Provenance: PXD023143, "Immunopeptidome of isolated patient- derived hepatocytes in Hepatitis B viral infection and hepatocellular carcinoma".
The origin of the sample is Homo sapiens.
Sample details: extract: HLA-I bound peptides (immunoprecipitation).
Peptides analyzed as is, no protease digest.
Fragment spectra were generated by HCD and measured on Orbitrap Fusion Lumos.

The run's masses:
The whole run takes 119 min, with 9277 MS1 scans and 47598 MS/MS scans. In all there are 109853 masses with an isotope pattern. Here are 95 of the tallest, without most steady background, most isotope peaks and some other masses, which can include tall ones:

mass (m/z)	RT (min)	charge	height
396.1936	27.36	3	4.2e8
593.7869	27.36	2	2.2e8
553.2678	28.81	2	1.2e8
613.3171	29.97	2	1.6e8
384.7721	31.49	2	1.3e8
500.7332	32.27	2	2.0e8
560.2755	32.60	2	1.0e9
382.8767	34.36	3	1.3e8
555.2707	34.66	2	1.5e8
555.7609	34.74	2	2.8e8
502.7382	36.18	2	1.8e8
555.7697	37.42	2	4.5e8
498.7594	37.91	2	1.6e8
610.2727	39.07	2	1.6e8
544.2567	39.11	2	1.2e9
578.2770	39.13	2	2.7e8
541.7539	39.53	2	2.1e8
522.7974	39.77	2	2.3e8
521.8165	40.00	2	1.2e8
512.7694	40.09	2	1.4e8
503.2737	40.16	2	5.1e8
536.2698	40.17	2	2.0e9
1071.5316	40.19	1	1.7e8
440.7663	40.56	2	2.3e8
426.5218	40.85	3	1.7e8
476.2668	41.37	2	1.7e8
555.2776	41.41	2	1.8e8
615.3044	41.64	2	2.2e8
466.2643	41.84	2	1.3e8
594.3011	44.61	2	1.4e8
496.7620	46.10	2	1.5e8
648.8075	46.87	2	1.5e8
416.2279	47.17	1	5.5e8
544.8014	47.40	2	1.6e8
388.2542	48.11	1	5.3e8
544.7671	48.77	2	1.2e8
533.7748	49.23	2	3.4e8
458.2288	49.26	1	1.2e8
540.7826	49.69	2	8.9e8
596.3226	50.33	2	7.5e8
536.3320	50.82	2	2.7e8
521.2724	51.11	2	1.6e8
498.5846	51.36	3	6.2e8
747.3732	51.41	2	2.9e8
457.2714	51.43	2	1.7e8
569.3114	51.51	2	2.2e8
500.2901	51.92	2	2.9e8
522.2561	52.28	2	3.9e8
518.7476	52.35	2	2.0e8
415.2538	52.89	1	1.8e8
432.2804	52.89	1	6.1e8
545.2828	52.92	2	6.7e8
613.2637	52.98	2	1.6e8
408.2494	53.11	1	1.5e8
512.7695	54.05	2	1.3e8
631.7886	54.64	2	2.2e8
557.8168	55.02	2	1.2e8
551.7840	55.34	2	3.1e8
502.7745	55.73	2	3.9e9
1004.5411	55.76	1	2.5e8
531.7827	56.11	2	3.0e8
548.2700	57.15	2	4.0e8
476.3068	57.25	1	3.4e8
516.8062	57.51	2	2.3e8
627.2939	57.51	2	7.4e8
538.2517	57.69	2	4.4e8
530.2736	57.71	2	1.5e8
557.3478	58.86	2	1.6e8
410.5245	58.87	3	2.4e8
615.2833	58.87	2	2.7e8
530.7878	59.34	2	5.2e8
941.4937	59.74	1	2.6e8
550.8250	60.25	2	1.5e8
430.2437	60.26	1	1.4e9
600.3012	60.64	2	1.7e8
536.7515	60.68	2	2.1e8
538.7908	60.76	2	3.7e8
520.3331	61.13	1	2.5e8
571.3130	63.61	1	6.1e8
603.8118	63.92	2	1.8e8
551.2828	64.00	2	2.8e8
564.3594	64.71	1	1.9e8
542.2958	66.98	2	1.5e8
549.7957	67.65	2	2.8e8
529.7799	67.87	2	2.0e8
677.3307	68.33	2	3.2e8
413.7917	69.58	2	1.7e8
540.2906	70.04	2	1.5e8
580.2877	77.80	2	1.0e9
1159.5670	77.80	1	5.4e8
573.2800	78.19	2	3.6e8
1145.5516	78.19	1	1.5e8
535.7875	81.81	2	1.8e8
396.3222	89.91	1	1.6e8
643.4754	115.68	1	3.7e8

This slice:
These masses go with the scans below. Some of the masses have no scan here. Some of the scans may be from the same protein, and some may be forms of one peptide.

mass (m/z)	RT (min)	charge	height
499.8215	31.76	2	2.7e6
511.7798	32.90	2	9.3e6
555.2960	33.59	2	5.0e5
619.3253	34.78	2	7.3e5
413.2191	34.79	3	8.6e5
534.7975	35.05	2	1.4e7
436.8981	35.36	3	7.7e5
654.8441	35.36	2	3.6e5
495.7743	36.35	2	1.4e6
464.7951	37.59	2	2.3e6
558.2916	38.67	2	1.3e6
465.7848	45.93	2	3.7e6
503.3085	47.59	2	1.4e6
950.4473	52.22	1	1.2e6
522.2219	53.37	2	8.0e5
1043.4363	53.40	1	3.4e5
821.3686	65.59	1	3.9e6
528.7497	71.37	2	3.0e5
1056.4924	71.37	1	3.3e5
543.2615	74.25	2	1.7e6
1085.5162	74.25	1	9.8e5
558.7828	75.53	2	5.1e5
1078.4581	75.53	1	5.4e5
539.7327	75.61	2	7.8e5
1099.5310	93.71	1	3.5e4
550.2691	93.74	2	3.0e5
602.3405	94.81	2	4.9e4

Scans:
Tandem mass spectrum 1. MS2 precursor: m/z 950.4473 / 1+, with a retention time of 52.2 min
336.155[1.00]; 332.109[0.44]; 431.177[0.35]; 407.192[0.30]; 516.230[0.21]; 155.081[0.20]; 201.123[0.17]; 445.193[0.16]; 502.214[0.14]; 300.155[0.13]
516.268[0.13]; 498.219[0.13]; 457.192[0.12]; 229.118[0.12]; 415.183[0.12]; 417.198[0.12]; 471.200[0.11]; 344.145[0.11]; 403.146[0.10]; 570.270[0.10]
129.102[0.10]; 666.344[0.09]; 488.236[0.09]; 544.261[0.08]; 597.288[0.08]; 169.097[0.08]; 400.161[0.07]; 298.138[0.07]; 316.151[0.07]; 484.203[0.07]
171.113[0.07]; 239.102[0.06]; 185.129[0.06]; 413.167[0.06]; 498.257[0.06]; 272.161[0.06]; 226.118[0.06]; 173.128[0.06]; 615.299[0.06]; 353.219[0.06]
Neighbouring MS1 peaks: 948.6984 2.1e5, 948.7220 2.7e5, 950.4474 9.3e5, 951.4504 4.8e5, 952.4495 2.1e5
Candidate peptides:
1) VTDDIAPGY, 0.99
Fragment annotation: 155.081 is internal-PG | 169.097 is internal-AP | 173.128 is a2 | 185.129 is internal-IA | 201.123 is b2 | 226.118 is internal-APG | 229.118 is internal-DI | 239.102 is y2 | 300.155 is internal-DIA | 316.151 is b3 | 332.109 is internal-TDD | 336.155 is y3 | 344.145 is internal-DDI | 407.192 is y4 | 413.167 is b4-H2O | 415.183 is internal-DDIA | 431.177 is b4 | 445.193 is internal-TDDI | 516.268 is a5 | 544.261 is b5 | 597.288 is b6-H2O | 615.299 is b6

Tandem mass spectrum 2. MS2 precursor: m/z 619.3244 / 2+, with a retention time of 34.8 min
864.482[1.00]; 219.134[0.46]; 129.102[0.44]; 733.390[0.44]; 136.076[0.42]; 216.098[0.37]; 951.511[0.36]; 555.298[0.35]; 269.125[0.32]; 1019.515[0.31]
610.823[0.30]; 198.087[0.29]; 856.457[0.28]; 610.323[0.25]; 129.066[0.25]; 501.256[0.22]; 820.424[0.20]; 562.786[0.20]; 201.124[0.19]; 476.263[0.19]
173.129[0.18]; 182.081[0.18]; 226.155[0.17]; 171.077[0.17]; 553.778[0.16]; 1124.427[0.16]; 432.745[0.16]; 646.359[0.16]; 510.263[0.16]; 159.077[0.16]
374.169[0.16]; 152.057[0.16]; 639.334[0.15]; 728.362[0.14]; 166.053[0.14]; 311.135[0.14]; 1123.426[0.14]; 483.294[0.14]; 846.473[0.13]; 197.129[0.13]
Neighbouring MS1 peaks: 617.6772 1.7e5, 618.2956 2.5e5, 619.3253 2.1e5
Candidate peptides:
1) GASASPKEKYSL, 0.99
Fragment annotation: 129.066 is b2 | 136.076 is Imm-Y | 159.077 is internal-AS | 198.087 is b3-H2O | 201.124 is y2-H2O | 216.098 is b3 | 219.134 is y2 | 226.155 is internal-PK | 269.125 is b4-H2O | 374.169 is b5 | 432.745 is y7^2 | 476.263 is y8^2 | 483.294 is internal-PKEK | 501.256 is b10-H2O^2 | 510.263 is b10^2 | 553.778 is b11^2 | 555.298 is y10^2 | 610.323 is prec-H2O^2 | 610.823 is prec-H2O^2 M+1 | 639.334 is y5 | 646.359 is internal-PKEKY | 728.362 is b8 | 733.390 is internal-PKEKYS | 846.473 is y7-H2O | 856.457 is b9 | 864.482 is y7 | 951.511 is y8 | 1019.515 is b10

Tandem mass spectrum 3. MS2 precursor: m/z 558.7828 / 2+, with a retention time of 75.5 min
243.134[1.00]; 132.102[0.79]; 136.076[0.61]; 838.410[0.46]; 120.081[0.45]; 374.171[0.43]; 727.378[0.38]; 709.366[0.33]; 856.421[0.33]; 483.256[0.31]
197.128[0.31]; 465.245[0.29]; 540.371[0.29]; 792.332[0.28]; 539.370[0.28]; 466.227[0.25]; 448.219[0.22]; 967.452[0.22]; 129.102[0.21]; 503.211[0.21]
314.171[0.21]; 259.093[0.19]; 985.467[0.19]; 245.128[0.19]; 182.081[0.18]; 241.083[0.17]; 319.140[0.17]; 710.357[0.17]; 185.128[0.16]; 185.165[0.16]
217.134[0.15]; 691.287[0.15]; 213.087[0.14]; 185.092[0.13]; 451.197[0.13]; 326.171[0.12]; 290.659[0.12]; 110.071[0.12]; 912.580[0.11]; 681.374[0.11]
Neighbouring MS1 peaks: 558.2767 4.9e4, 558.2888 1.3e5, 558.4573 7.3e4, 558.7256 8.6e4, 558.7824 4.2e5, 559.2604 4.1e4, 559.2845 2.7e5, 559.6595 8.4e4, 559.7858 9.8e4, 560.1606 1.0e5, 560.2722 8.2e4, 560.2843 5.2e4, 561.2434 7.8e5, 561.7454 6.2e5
Candidate peptides:
1) QPVGTPFEEL, 0.90
Fragment annotation: 120.081 is Imm-F | 132.102 is y1 | 197.128 is internal-PV | 217.134 is internal-PF-CO | 241.083 is internal-EE-H2O | 243.134 is y2-H2O | 245.128 is internal-PF | 259.093 is internal-EE | 374.171 is internal-PFE | 465.245 is b5-H2O | 466.227 is b5-NH3 | 483.256 is b5 | 503.211 is internal-PFEE | 709.366 is b7-H2O | 710.357 is b7-NH3 | 727.378 is b7 | 838.410 is b8-H2O | 856.421 is b8 | 967.452 is b9-H2O | 985.467 is b9

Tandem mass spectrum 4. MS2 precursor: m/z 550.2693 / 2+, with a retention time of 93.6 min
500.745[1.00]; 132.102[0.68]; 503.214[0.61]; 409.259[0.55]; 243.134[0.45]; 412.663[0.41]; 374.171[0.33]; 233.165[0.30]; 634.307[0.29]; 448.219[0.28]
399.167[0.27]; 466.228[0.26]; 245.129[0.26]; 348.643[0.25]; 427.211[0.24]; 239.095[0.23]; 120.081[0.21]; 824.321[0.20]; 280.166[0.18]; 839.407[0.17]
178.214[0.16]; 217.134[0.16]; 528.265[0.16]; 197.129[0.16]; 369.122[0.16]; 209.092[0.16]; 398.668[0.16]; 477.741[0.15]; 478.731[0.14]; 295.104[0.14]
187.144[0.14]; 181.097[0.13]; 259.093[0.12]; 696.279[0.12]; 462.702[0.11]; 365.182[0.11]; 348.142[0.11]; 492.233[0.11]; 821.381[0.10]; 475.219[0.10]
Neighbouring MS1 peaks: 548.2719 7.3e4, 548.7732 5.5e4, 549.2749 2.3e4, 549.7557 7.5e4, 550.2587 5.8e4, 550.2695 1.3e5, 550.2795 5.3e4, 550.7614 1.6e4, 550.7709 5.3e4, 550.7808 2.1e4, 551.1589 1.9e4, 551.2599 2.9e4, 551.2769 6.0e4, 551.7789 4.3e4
Candidate peptides:
1) (-17.03)-QPVGTPFEEL, 0.99
Fragment annotation: 120.081 is Imm-F | 132.102 is y1 | 181.097 is a2 | 209.092 is b2 | 243.134 is y2-H2O | 280.166 is a3 | 365.182 is b4 | 374.171 is internal-PFE | 448.219 is b5-H2O | 466.228 is b5 | 475.219 is internal-TPFE | 503.214 is internal-PFEE | 634.307 is y5 | 821.381 is b8-H2O

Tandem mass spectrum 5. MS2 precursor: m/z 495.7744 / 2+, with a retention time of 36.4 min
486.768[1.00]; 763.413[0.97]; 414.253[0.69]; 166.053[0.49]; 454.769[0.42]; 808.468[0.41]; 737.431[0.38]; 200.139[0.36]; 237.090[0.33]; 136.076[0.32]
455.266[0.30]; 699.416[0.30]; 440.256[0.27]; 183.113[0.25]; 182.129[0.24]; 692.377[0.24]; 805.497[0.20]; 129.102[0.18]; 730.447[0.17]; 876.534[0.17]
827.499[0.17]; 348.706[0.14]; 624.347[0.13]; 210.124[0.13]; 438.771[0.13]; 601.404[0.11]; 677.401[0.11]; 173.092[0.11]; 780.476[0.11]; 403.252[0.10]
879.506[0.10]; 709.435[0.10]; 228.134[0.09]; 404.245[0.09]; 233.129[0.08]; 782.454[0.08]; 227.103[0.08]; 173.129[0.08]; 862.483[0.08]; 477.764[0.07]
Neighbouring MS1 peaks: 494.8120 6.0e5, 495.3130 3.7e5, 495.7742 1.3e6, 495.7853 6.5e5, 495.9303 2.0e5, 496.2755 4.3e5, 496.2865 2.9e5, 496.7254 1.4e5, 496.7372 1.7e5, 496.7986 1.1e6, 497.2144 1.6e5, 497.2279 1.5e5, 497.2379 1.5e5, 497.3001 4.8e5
Candidate peptides:
1) QVASRVLAM(+15.99), 0.99
Fragment annotation: 166.053 is y1 | 173.092 is y2-CH4SO | 200.139 is a2 | 210.124 is b2-H2O | 228.134 is b2 | 237.090 is y2 | 404.245 is b8-H2O^2 | 486.768 is prec-H2O^2 | 624.347 is b6-NH3 | 692.377 is y6 | 699.416 is y7-CH4SO | 737.431 is b7-NH3 | 763.413 is y7 | 808.468 is b8-NH3 | 862.483 is y8

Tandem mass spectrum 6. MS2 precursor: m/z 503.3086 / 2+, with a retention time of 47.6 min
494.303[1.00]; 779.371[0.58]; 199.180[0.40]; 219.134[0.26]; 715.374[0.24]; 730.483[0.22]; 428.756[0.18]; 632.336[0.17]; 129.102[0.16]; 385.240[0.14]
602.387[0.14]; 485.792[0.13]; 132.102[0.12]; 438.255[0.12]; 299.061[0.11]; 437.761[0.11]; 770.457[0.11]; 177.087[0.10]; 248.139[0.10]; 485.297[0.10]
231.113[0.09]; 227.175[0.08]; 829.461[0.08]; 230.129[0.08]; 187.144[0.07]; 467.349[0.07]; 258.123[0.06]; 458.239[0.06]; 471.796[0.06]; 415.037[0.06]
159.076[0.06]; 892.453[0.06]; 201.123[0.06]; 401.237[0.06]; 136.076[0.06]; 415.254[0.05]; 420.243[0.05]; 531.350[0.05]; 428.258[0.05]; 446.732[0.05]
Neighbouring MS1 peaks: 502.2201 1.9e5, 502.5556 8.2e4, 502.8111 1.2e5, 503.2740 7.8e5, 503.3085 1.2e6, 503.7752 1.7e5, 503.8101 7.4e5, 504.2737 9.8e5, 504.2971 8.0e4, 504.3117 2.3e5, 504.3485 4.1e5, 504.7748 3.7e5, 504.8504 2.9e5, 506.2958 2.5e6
Candidate peptides:
1) QFKAKLASL, 0.99
Fragment annotation: 132.102 is y1 | 159.076 is internal-AS | 201.123 is y2-H2O | 219.134 is y2 | 248.139 is a2 | 258.123 is b2-H2O | 428.756 is b8-H2O^2 | 437.761 is b8^2 | 458.239 is b4-NH3 | 494.303 is prec-H2O^2 | 531.350 is y5 | 602.387 is y6 | 730.483 is y7 | 770.457 is b7-NH3

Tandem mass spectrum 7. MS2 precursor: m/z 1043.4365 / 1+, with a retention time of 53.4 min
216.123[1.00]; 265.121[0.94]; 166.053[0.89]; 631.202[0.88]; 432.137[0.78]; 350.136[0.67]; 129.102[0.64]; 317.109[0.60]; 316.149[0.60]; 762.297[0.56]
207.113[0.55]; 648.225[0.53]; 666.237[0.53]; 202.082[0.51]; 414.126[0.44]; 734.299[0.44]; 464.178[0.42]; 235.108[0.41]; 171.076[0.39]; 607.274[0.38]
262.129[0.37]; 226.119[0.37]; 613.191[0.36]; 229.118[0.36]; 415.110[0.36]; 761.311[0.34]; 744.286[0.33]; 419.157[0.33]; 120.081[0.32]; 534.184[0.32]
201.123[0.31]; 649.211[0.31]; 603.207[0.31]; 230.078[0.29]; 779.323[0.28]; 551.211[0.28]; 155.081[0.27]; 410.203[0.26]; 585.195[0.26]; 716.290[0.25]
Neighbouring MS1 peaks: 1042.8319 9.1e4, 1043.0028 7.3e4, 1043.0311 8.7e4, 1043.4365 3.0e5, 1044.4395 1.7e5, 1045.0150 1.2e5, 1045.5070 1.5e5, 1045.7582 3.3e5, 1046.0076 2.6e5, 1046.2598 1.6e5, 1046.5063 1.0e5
Candidate peptides:
1) SFDNSDLVM(+15.99), 0.99
Fragment annotation: 120.081 is Imm-F | 166.053 is y1 | 201.123 is y2-CH4SO | 207.113 is a2 | 235.108 is b2 | 265.121 is y2 | 316.149 is internal-SDL | 317.109 is internal-DNS | 350.136 is b3 | 432.137 is internal-DNSD | 464.178 is b4 | 534.184 is b5-NH3 | 551.211 is b5 | 648.225 is b6-H2O | 649.211 is b6-NH3 | 666.237 is b6 | 761.311 is b7-H2O | 762.297 is b7-NH3 | 779.323 is b7

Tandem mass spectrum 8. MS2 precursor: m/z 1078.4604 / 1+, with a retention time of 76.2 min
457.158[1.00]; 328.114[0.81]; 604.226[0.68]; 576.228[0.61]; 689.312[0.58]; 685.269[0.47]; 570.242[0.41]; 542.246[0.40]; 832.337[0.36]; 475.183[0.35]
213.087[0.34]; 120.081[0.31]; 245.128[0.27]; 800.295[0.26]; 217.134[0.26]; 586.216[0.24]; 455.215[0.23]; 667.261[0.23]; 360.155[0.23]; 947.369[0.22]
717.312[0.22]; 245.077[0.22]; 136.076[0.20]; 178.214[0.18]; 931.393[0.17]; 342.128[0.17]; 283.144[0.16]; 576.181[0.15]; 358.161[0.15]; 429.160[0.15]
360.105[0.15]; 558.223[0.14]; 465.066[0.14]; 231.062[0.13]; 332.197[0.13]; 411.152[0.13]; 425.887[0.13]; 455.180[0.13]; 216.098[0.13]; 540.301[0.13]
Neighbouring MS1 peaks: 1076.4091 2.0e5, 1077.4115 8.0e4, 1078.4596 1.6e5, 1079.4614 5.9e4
Candidate peptides:
1) FPDDELDDL, 0.99
Fragment annotation: 120.081 is Imm-F | 217.134 is a2 | 245.128 is b2 | 328.114 is internal-PDD | 358.161 is internal-DEL | 360.105 is internal-DDE | 360.155 is b3 | 457.158 is internal-PDDE | 475.183 is b4 | 570.242 is internal-PDDEL | 576.228 is a5 | 586.216 is b5-H2O | 604.226 is b5 | 685.269 is internal-PDDELD | 689.312 is a6 | 717.312 is b6 | 832.337 is b7 | 931.393 is y8 | 947.369 is b8

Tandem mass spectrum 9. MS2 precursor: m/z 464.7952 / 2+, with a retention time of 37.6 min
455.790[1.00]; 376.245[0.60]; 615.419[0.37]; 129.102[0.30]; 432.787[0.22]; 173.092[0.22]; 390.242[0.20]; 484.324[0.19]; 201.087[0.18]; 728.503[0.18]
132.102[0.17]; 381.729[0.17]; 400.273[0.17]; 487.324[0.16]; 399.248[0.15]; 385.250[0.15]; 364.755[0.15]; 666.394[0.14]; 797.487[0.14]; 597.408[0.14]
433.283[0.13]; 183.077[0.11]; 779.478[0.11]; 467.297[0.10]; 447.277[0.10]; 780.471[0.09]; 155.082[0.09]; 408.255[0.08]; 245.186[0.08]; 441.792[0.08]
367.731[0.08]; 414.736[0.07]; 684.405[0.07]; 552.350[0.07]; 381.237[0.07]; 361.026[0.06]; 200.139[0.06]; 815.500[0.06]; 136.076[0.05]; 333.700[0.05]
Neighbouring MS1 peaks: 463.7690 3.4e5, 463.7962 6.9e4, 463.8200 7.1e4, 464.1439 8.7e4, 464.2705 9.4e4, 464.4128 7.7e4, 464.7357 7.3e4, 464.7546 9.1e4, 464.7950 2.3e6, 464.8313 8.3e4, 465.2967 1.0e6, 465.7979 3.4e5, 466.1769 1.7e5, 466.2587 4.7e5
Candidate peptides:
1) EAIKKNLI, 0.99
Fragment annotation: 132.102 is y1 | 173.092 is a2 | 183.077 is b2-H2O | 201.087 is b2 | 245.186 is y2 | 333.700 is b6-H2O^2 | 364.755 is y6^2 | 390.242 is b7-H2O^2 | 399.248 is b7^2 | 400.273 is y7^2 | 455.790 is prec-H2O^2 | 484.324 is internal-IKKN | 487.324 is y4 | 552.350 is b5-H2O | 615.419 is y5 | 666.394 is b6-H2O | 684.405 is b6 | 728.503 is y6 | 779.478 is b7-H2O | 797.487 is b7

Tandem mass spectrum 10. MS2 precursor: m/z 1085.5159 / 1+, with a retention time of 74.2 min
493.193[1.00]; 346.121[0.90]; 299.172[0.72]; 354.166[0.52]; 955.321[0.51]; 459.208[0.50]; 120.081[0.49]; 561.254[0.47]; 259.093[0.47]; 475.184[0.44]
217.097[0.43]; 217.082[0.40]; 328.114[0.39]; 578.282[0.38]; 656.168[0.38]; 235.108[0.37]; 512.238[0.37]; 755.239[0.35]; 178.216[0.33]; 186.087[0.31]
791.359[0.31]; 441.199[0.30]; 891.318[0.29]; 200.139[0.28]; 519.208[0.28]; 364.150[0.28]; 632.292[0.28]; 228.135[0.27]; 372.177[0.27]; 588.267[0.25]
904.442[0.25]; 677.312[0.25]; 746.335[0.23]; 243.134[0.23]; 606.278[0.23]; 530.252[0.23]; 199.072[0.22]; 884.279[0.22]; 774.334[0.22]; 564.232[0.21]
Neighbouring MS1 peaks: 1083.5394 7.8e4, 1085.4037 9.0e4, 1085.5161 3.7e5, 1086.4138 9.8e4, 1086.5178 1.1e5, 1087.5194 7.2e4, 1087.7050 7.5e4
Candidate peptides:
1) FSEELANLY, 0.99
Fragment annotation: 120.081 is Imm-F | 235.108 is b2 | 299.172 is internal-LAN | 354.166 is internal-EEL-H2O | 364.150 is b3 | 372.177 is internal-EEL | 459.208 is internal-SEEL | 475.184 is b4-H2O | 493.193 is b4 | 578.282 is a5 | 588.267 is b5-H2O | 606.278 is b5 | 677.312 is b6 | 774.334 is b7-NH3 | 791.359 is b7 | 904.442 is b8

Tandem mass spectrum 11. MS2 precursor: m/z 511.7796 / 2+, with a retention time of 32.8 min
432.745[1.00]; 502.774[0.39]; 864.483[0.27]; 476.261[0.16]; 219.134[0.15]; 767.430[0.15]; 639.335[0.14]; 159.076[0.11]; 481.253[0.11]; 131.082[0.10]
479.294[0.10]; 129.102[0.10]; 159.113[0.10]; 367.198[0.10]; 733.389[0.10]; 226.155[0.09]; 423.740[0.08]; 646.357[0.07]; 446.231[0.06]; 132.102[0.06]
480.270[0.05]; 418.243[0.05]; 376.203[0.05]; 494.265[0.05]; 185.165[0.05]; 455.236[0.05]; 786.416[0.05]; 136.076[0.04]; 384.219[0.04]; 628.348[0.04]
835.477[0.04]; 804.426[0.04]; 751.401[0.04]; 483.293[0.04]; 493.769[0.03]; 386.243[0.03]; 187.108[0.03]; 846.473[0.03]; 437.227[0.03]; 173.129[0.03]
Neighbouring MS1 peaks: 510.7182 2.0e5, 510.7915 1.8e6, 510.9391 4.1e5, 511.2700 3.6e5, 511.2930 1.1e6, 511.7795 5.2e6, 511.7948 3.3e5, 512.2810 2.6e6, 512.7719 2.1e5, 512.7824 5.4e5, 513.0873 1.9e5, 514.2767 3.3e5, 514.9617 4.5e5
Relative to scan 2, the neutral mass is about 215.09 Da lighter. Shared peaks include scan 2's y2, y5, y7, y7^2 and y8^2. Moved by the same mass, divided by the ion's charge: scan 2's b5 to 159.076 (b2 here), b10 to 804.426 (b7 here), b11^2 to 446.231 (b8^2 here).
Candidate peptides:
1) ASPKEKYSL, 0.99
Fragment annotation: 131.082 is a2 | 132.102 is y1 | 136.076 is Imm-Y | 159.076 is b2 | 219.134 is y2 | 226.155 is internal-PK | 367.198 is b4-NH3 | 423.740 is y7-H2O^2 | 432.745 is y7^2 | 437.227 is b8-H2O^2 | 446.231 is b8^2 | 476.261 is y8^2 | 483.293 is internal-PKEK | 502.774 is prec-H2O^2 | 639.335 is y5 | 646.357 is internal-PKEKY | 733.389 is internal-PKEKYS | 767.430 is y6 | 786.416 is b7-H2O | 804.426 is b7 | 846.473 is y7-H2O | 864.483 is y7

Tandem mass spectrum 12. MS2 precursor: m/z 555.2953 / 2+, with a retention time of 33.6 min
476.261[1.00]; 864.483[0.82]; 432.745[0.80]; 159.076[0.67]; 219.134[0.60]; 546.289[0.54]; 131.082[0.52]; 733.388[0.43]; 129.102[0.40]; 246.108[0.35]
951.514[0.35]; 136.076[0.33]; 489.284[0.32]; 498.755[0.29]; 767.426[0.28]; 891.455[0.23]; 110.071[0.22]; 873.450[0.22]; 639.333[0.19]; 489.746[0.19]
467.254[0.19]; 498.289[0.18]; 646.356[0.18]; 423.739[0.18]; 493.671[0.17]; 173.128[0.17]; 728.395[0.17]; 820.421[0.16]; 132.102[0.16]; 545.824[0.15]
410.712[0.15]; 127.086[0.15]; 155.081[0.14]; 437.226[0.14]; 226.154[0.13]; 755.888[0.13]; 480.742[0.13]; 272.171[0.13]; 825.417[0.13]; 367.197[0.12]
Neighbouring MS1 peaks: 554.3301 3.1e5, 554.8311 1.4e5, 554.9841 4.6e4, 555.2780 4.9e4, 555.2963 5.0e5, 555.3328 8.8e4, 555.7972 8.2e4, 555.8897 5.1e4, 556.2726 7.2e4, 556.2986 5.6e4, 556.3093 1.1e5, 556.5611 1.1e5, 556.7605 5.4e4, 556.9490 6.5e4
Relative to scan 11, the neutral mass is about 87.03 Da heavier. Shared peaks include scan 11's y1, y2, y5, y6, y7, y7^2 and y8^2. Shifted by that mass, divided by the ion's charge: scan 11's b2 to 246.108 (b3 here), b7 to 891.455 (b8 here), b8^2 to 489.746 (b9^2 here).
Candidate peptides:
1) SASPKEKYSL, 0.99
Fragment annotation: 131.082 is a2 | 132.102 is y1 | 136.076 is Imm-Y | 159.076 is b2 | 219.134 is y2 | 226.154 is internal-PK | 246.108 is b3 | 423.739 is y7-H2O^2 | 432.745 is y7^2 | 437.226 is b8-H2O^2 | 467.254 is y8-H2O^2 | 476.261 is y8^2 | 480.742 is b9-H2O^2 | 489.746 is b9^2 | 546.289 is prec-H2O^2 | 639.333 is y5 | 646.356 is internal-PKEKY | 728.395 is b7 | 733.388 is internal-PKEKYS | 767.426 is y6 | 864.483 is y7 | 873.450 is b8-H2O | 891.455 is b8 | 951.514 is y8

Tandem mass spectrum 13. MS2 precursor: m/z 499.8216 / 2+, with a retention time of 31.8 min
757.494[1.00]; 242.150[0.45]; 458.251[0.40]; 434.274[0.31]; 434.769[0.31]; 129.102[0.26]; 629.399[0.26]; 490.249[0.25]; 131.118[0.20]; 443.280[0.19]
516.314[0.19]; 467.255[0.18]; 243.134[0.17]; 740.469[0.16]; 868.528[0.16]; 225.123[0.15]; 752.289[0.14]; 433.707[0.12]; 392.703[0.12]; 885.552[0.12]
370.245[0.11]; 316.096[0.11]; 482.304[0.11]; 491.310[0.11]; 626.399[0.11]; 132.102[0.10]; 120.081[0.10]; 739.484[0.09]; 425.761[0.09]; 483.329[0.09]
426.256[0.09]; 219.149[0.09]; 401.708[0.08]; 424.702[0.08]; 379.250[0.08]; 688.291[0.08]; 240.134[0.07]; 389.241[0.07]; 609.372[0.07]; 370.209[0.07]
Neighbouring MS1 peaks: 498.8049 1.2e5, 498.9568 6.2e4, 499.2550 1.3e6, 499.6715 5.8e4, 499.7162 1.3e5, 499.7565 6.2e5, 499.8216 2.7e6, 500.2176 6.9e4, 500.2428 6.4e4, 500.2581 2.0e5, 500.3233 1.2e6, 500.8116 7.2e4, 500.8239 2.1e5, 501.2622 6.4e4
Candidate peptides:
1) IQKLKQQL, 0.85
2) LQKLKQQI, 0.10
I/L variants: identical fragment masses.
Fragment annotation (first sequence): 132.102 is y1 | 225.123 is b2-NH3 | 242.150 is b2 | 243.134 is y2-NH3 | 370.209 is y3-H2O | 370.245 is b3 | 379.250 is y6^2 | 425.761 is b7-NH3^2 | 434.274 is b7^2 | 434.769 is y7-NH3^2 | 443.280 is y7^2 | 483.329 is b4 | 491.310 is prec-NH3^2 | 516.314 is y4 | 629.399 is y5 | 739.484 is b6 | 740.469 is y6-NH3 | 757.494 is y6 | 868.528 is y7-NH3 | 885.552 is y7

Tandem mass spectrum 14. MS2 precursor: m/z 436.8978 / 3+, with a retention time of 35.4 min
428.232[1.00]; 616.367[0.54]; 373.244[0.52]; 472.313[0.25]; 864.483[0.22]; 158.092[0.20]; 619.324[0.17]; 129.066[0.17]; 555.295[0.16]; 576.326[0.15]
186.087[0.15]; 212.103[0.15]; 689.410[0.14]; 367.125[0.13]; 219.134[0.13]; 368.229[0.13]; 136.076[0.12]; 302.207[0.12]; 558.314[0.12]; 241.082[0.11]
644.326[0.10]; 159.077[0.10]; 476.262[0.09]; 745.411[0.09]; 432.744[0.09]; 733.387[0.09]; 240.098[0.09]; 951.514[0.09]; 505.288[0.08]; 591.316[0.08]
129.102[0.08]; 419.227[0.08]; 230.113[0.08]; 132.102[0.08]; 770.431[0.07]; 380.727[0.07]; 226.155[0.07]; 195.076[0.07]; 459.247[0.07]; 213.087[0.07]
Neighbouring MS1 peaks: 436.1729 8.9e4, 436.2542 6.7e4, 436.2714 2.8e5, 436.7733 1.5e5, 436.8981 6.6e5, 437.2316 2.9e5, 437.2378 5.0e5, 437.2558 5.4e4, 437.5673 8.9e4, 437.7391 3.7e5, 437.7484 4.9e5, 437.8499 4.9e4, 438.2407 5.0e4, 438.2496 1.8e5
Compared with scan 2, the neutral mass is about 71.04 Da heavier. Recurring here: scan 2's y2, y7, y7^2, y8, y8^2 and y10^2.
Candidate peptides:
1) AGASASPKEKYSL, 0.99
Fragment annotation: 129.066 is b2 | 132.102 is y1 | 136.076 is Imm-Y | 212.103 is internal-ASA-H2O | 219.134 is y2 | 230.113 is internal-ASA | 432.744 is y7^2 | 476.262 is y8^2 | 555.295 is y10^2 | 619.324 is y12^2 | 733.387 is internal-PKEKYS | 864.483 is y7 | 951.514 is y8
Apparently also in the isolation window: NALAHHVL [z=2] - 186.087 is b2 | 368.229 is y3 | 505.288 is y4 | 576.326 is y5 | 644.326 is b6 | 689.410 is y6

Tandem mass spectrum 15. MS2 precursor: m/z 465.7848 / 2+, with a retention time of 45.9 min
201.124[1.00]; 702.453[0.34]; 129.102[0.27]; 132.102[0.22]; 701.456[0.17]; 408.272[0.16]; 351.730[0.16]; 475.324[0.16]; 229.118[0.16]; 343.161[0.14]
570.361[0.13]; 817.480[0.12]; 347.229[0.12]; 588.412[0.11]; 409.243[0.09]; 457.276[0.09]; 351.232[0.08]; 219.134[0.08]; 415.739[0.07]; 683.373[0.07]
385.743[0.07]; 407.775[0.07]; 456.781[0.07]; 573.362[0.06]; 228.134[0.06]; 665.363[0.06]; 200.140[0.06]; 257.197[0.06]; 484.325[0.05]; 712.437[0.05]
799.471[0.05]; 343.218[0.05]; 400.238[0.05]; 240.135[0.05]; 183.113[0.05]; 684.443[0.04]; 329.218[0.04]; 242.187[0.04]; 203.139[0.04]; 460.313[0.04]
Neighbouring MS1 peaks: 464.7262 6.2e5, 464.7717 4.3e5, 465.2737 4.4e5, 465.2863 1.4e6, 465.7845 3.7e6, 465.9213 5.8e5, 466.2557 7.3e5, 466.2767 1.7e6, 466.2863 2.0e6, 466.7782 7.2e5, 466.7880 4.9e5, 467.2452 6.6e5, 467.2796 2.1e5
Candidate peptides:
1) DLNLKKSL, 0.99
Fragment annotation: 132.102 is y1 | 200.140 is internal-LN-CO | 201.124 is a2 | 219.134 is y2 | 228.134 is internal-LN | 229.118 is b2 | 242.187 is internal-LK | 257.197 is internal-KK | 329.218 is y3-H2O | 343.161 is b3 | 343.218 is y6-NH3^2 | 347.229 is y3 | 351.730 is y6^2 | 400.238 is b7^2 | 408.272 is y7^2 | 456.781 is prec-H2O^2 | 457.276 is prec-NH3^2 | 475.324 is y4 | 484.325 is internal-NLKK | 588.412 is y5 | 684.443 is y6-H2O | 702.453 is y6 | 712.437 is b6 | 799.471 is b7

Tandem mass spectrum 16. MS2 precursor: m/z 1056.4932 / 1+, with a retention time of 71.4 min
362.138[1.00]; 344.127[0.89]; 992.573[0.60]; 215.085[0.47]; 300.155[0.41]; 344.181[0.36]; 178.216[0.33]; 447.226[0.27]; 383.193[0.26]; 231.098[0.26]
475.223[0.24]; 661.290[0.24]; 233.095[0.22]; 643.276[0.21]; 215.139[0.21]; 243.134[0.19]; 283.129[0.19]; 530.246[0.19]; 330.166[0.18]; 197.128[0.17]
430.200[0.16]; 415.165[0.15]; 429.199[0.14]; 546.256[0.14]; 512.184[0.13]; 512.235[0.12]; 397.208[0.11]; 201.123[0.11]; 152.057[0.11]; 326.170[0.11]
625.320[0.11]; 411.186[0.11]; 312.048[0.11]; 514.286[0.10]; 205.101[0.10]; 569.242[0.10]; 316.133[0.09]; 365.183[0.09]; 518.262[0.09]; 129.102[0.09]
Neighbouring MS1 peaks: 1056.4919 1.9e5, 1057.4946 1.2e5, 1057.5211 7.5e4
Candidate peptides:
1) MTEIADLTY, 0.99
Fragment annotation: 205.101 is a2 | 233.095 is b2 | 283.129 is y2 | 300.155 is internal-IAD | 326.170 is internal-TEI-H2O | 330.166 is internal-DLT | 344.181 is internal-TEI | 362.138 is b3 | 429.199 is internal-EIAD | 447.226 is a4 | 475.223 is b4 | 518.262 is a5 | 546.256 is b5 | 643.276 is b6-H2O | 661.290 is b6

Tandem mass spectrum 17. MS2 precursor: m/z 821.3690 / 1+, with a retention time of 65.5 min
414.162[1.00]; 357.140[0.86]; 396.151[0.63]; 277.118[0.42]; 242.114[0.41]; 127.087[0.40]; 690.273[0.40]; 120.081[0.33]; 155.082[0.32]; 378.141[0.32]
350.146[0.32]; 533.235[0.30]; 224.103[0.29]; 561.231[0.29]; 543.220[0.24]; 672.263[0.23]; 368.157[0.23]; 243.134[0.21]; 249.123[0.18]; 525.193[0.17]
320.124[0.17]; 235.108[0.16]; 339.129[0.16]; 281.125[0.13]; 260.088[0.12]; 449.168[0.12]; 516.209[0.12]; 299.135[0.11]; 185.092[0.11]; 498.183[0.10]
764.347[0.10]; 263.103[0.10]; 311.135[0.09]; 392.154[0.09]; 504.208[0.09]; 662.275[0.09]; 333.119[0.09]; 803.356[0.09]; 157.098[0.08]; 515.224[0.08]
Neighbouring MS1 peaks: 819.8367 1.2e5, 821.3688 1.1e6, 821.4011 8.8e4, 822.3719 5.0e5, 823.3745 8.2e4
Candidate peptides:
1) GPSGDFEL, 0.99
Fragment annotation: 120.081 is Imm-F | 127.087 is a2 | 155.082 is b2 | 157.098 is internal-PS-CO | 185.092 is internal-PS | 235.108 is internal-DF-CO | 242.114 is b3 | 243.134 is y2-H2O | 249.123 is internal-FE-CO | 260.088 is internal-SGD | 263.103 is internal-DF | 277.118 is internal-FE | 281.125 is b4-H2O | 299.135 is b4 | 320.124 is internal-GDF | 357.140 is internal-PSGD | 396.151 is b5-H2O | 414.162 is b5 | 449.168 is internal-GDFE | 504.208 is internal-PSGDF | 533.235 is a6 | 543.220 is b6-H2O | 561.231 is b6 | 662.275 is a7 | 672.263 is b7-H2O | 690.273 is b7 | 764.347 is y7 | 803.356 is prec-H2O

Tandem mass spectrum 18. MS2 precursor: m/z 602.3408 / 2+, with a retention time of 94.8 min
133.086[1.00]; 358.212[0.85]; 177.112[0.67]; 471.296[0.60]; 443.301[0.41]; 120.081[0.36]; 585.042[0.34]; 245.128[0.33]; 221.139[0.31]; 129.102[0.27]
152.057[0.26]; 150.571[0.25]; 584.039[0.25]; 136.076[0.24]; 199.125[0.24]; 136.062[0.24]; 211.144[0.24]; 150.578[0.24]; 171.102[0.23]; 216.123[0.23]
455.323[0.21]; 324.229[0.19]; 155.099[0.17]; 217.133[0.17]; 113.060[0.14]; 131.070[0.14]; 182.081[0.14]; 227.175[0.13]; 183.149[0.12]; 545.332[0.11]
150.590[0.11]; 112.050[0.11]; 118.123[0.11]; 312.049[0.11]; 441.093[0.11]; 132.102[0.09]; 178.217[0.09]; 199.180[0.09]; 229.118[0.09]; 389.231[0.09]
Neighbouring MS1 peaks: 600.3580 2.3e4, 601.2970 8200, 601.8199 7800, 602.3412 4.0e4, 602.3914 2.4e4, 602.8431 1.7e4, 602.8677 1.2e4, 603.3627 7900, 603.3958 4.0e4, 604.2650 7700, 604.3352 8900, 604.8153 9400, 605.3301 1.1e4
Candidate peptides: unidentified

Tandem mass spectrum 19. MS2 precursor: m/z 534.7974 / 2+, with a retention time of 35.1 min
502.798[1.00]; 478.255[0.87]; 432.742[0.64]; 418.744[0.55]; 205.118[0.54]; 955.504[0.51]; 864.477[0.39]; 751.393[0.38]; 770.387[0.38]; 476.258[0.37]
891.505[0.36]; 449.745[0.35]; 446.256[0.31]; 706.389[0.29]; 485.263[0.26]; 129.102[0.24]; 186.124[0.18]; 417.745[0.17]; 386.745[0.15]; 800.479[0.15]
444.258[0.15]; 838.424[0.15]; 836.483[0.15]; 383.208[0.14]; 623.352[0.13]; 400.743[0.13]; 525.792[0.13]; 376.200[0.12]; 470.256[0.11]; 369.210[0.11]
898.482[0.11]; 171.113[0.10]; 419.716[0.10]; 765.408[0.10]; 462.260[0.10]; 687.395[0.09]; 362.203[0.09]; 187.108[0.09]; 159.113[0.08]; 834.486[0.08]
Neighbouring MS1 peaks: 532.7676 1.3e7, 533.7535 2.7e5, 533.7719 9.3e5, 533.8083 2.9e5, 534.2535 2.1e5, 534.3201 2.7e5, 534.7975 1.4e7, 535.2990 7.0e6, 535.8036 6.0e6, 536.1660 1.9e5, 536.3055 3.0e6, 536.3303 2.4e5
Candidate peptides:
1) IGKM(+15.99)RYVSV, 0.99
Fragment annotation: 171.113 is b2 | 186.124 is internal-GK | 187.108 is y2-H2O | 205.118 is y2 | 383.208 is b6^2 | 417.745 is y7-CH4SO^2 | 432.742 is b7^2 | 446.256 is y8-CH4SO^2 | 449.745 is y7^2 | 476.258 is b8^2 | 478.255 is y8^2 | 502.798 is prec-CH4SO^2 | 525.792 is prec-H2O^2 | 623.352 is y5 | 706.389 is y6-CH4SO | 765.408 is b6 | 770.387 is y6 | 800.479 is b7-CH4SO | 834.486 is y7-CH4SO | 836.483 is a7 | 864.477 is b7 | 891.505 is y8-CH4SO | 898.482 is y7 | 955.504 is y8

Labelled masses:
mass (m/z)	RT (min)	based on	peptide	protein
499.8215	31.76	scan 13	IQKLKQQL	BICD2 (or a close relative)
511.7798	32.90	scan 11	ASPKEKYSL	DSP
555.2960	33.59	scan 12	SASPKEKYSL	DSP
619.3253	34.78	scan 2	GASASPKEKYSL	DSP
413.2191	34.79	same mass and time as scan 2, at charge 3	GASASPKEKYSL	DSP
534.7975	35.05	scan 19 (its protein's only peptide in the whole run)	IGKM(+15.99)RYVSV	SUB1 (rests on one peptide)
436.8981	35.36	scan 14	AGASASPKEKYSL	DSP
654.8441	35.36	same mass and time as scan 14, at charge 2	AGASASPKEKYSL	DSP
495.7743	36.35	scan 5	QVASRVLAM(+15.99)	INTS1
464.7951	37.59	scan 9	EAIKKNLI	DSP
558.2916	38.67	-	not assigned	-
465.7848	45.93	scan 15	DLNLKKSL	DSP
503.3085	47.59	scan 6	QFKAKLASL	DSP
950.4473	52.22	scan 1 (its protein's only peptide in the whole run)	VTDDIAPGY	BRD8 (rests on one peptide)
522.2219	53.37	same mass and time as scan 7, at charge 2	SFDNSDLVM(+15.99)	INTS1
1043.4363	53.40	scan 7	SFDNSDLVM(+15.99)	INTS1
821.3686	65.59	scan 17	GPSGDFEL	SDC3
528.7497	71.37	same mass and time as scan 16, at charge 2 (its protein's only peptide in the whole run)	MTEIADLTY	EPN2 (rests on one peptide)
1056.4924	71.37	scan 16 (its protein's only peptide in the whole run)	MTEIADLTY	EPN2 (rests on one peptide)
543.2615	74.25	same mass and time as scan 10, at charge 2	FSEELANLY	BICD2
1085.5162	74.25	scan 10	FSEELANLY	BICD2
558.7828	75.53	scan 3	QPVGTPFEEL	SDC3
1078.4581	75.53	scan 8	FPDDELDDL	SDC3
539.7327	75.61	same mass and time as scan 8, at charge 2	FPDDELDDL	SDC3
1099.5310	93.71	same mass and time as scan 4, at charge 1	(-17.03)-QPVGTPFEEL	SDC3
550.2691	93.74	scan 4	(-17.03)-QPVGTPFEEL	SDC3
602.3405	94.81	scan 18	not assigned	-

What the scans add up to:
- Scans 2, 6, 9, 11, 12, 14 and 15: 7 peptides of Desmoplakin (DSP, P15924). These scans cover residues 817-824, 1071-1079, 2019-2031 and 2109-2116 of its 2871 residues.
- Scans 3, 4, 8 and 17: 3 peptides of Syndecan-3 (SDC3, O75056). These scans cover residues 70-78, 120-129 and 312-319 of its 442 residues.
- Scans 5 and 7: 2 peptides of Integrator complex subunit 1 (INTS1, Q8N201). These scans cover residues 983-991 and 1989-1997 of its 2190 residues.
- Scans 10 and 13: 2 peptides of Protein bicaudal D homolog 2 (BICD2, Q8TD16). These scans cover residues 345-352 and 530-538 of its 824 residues. 1 of the peptides could also come from a close relative.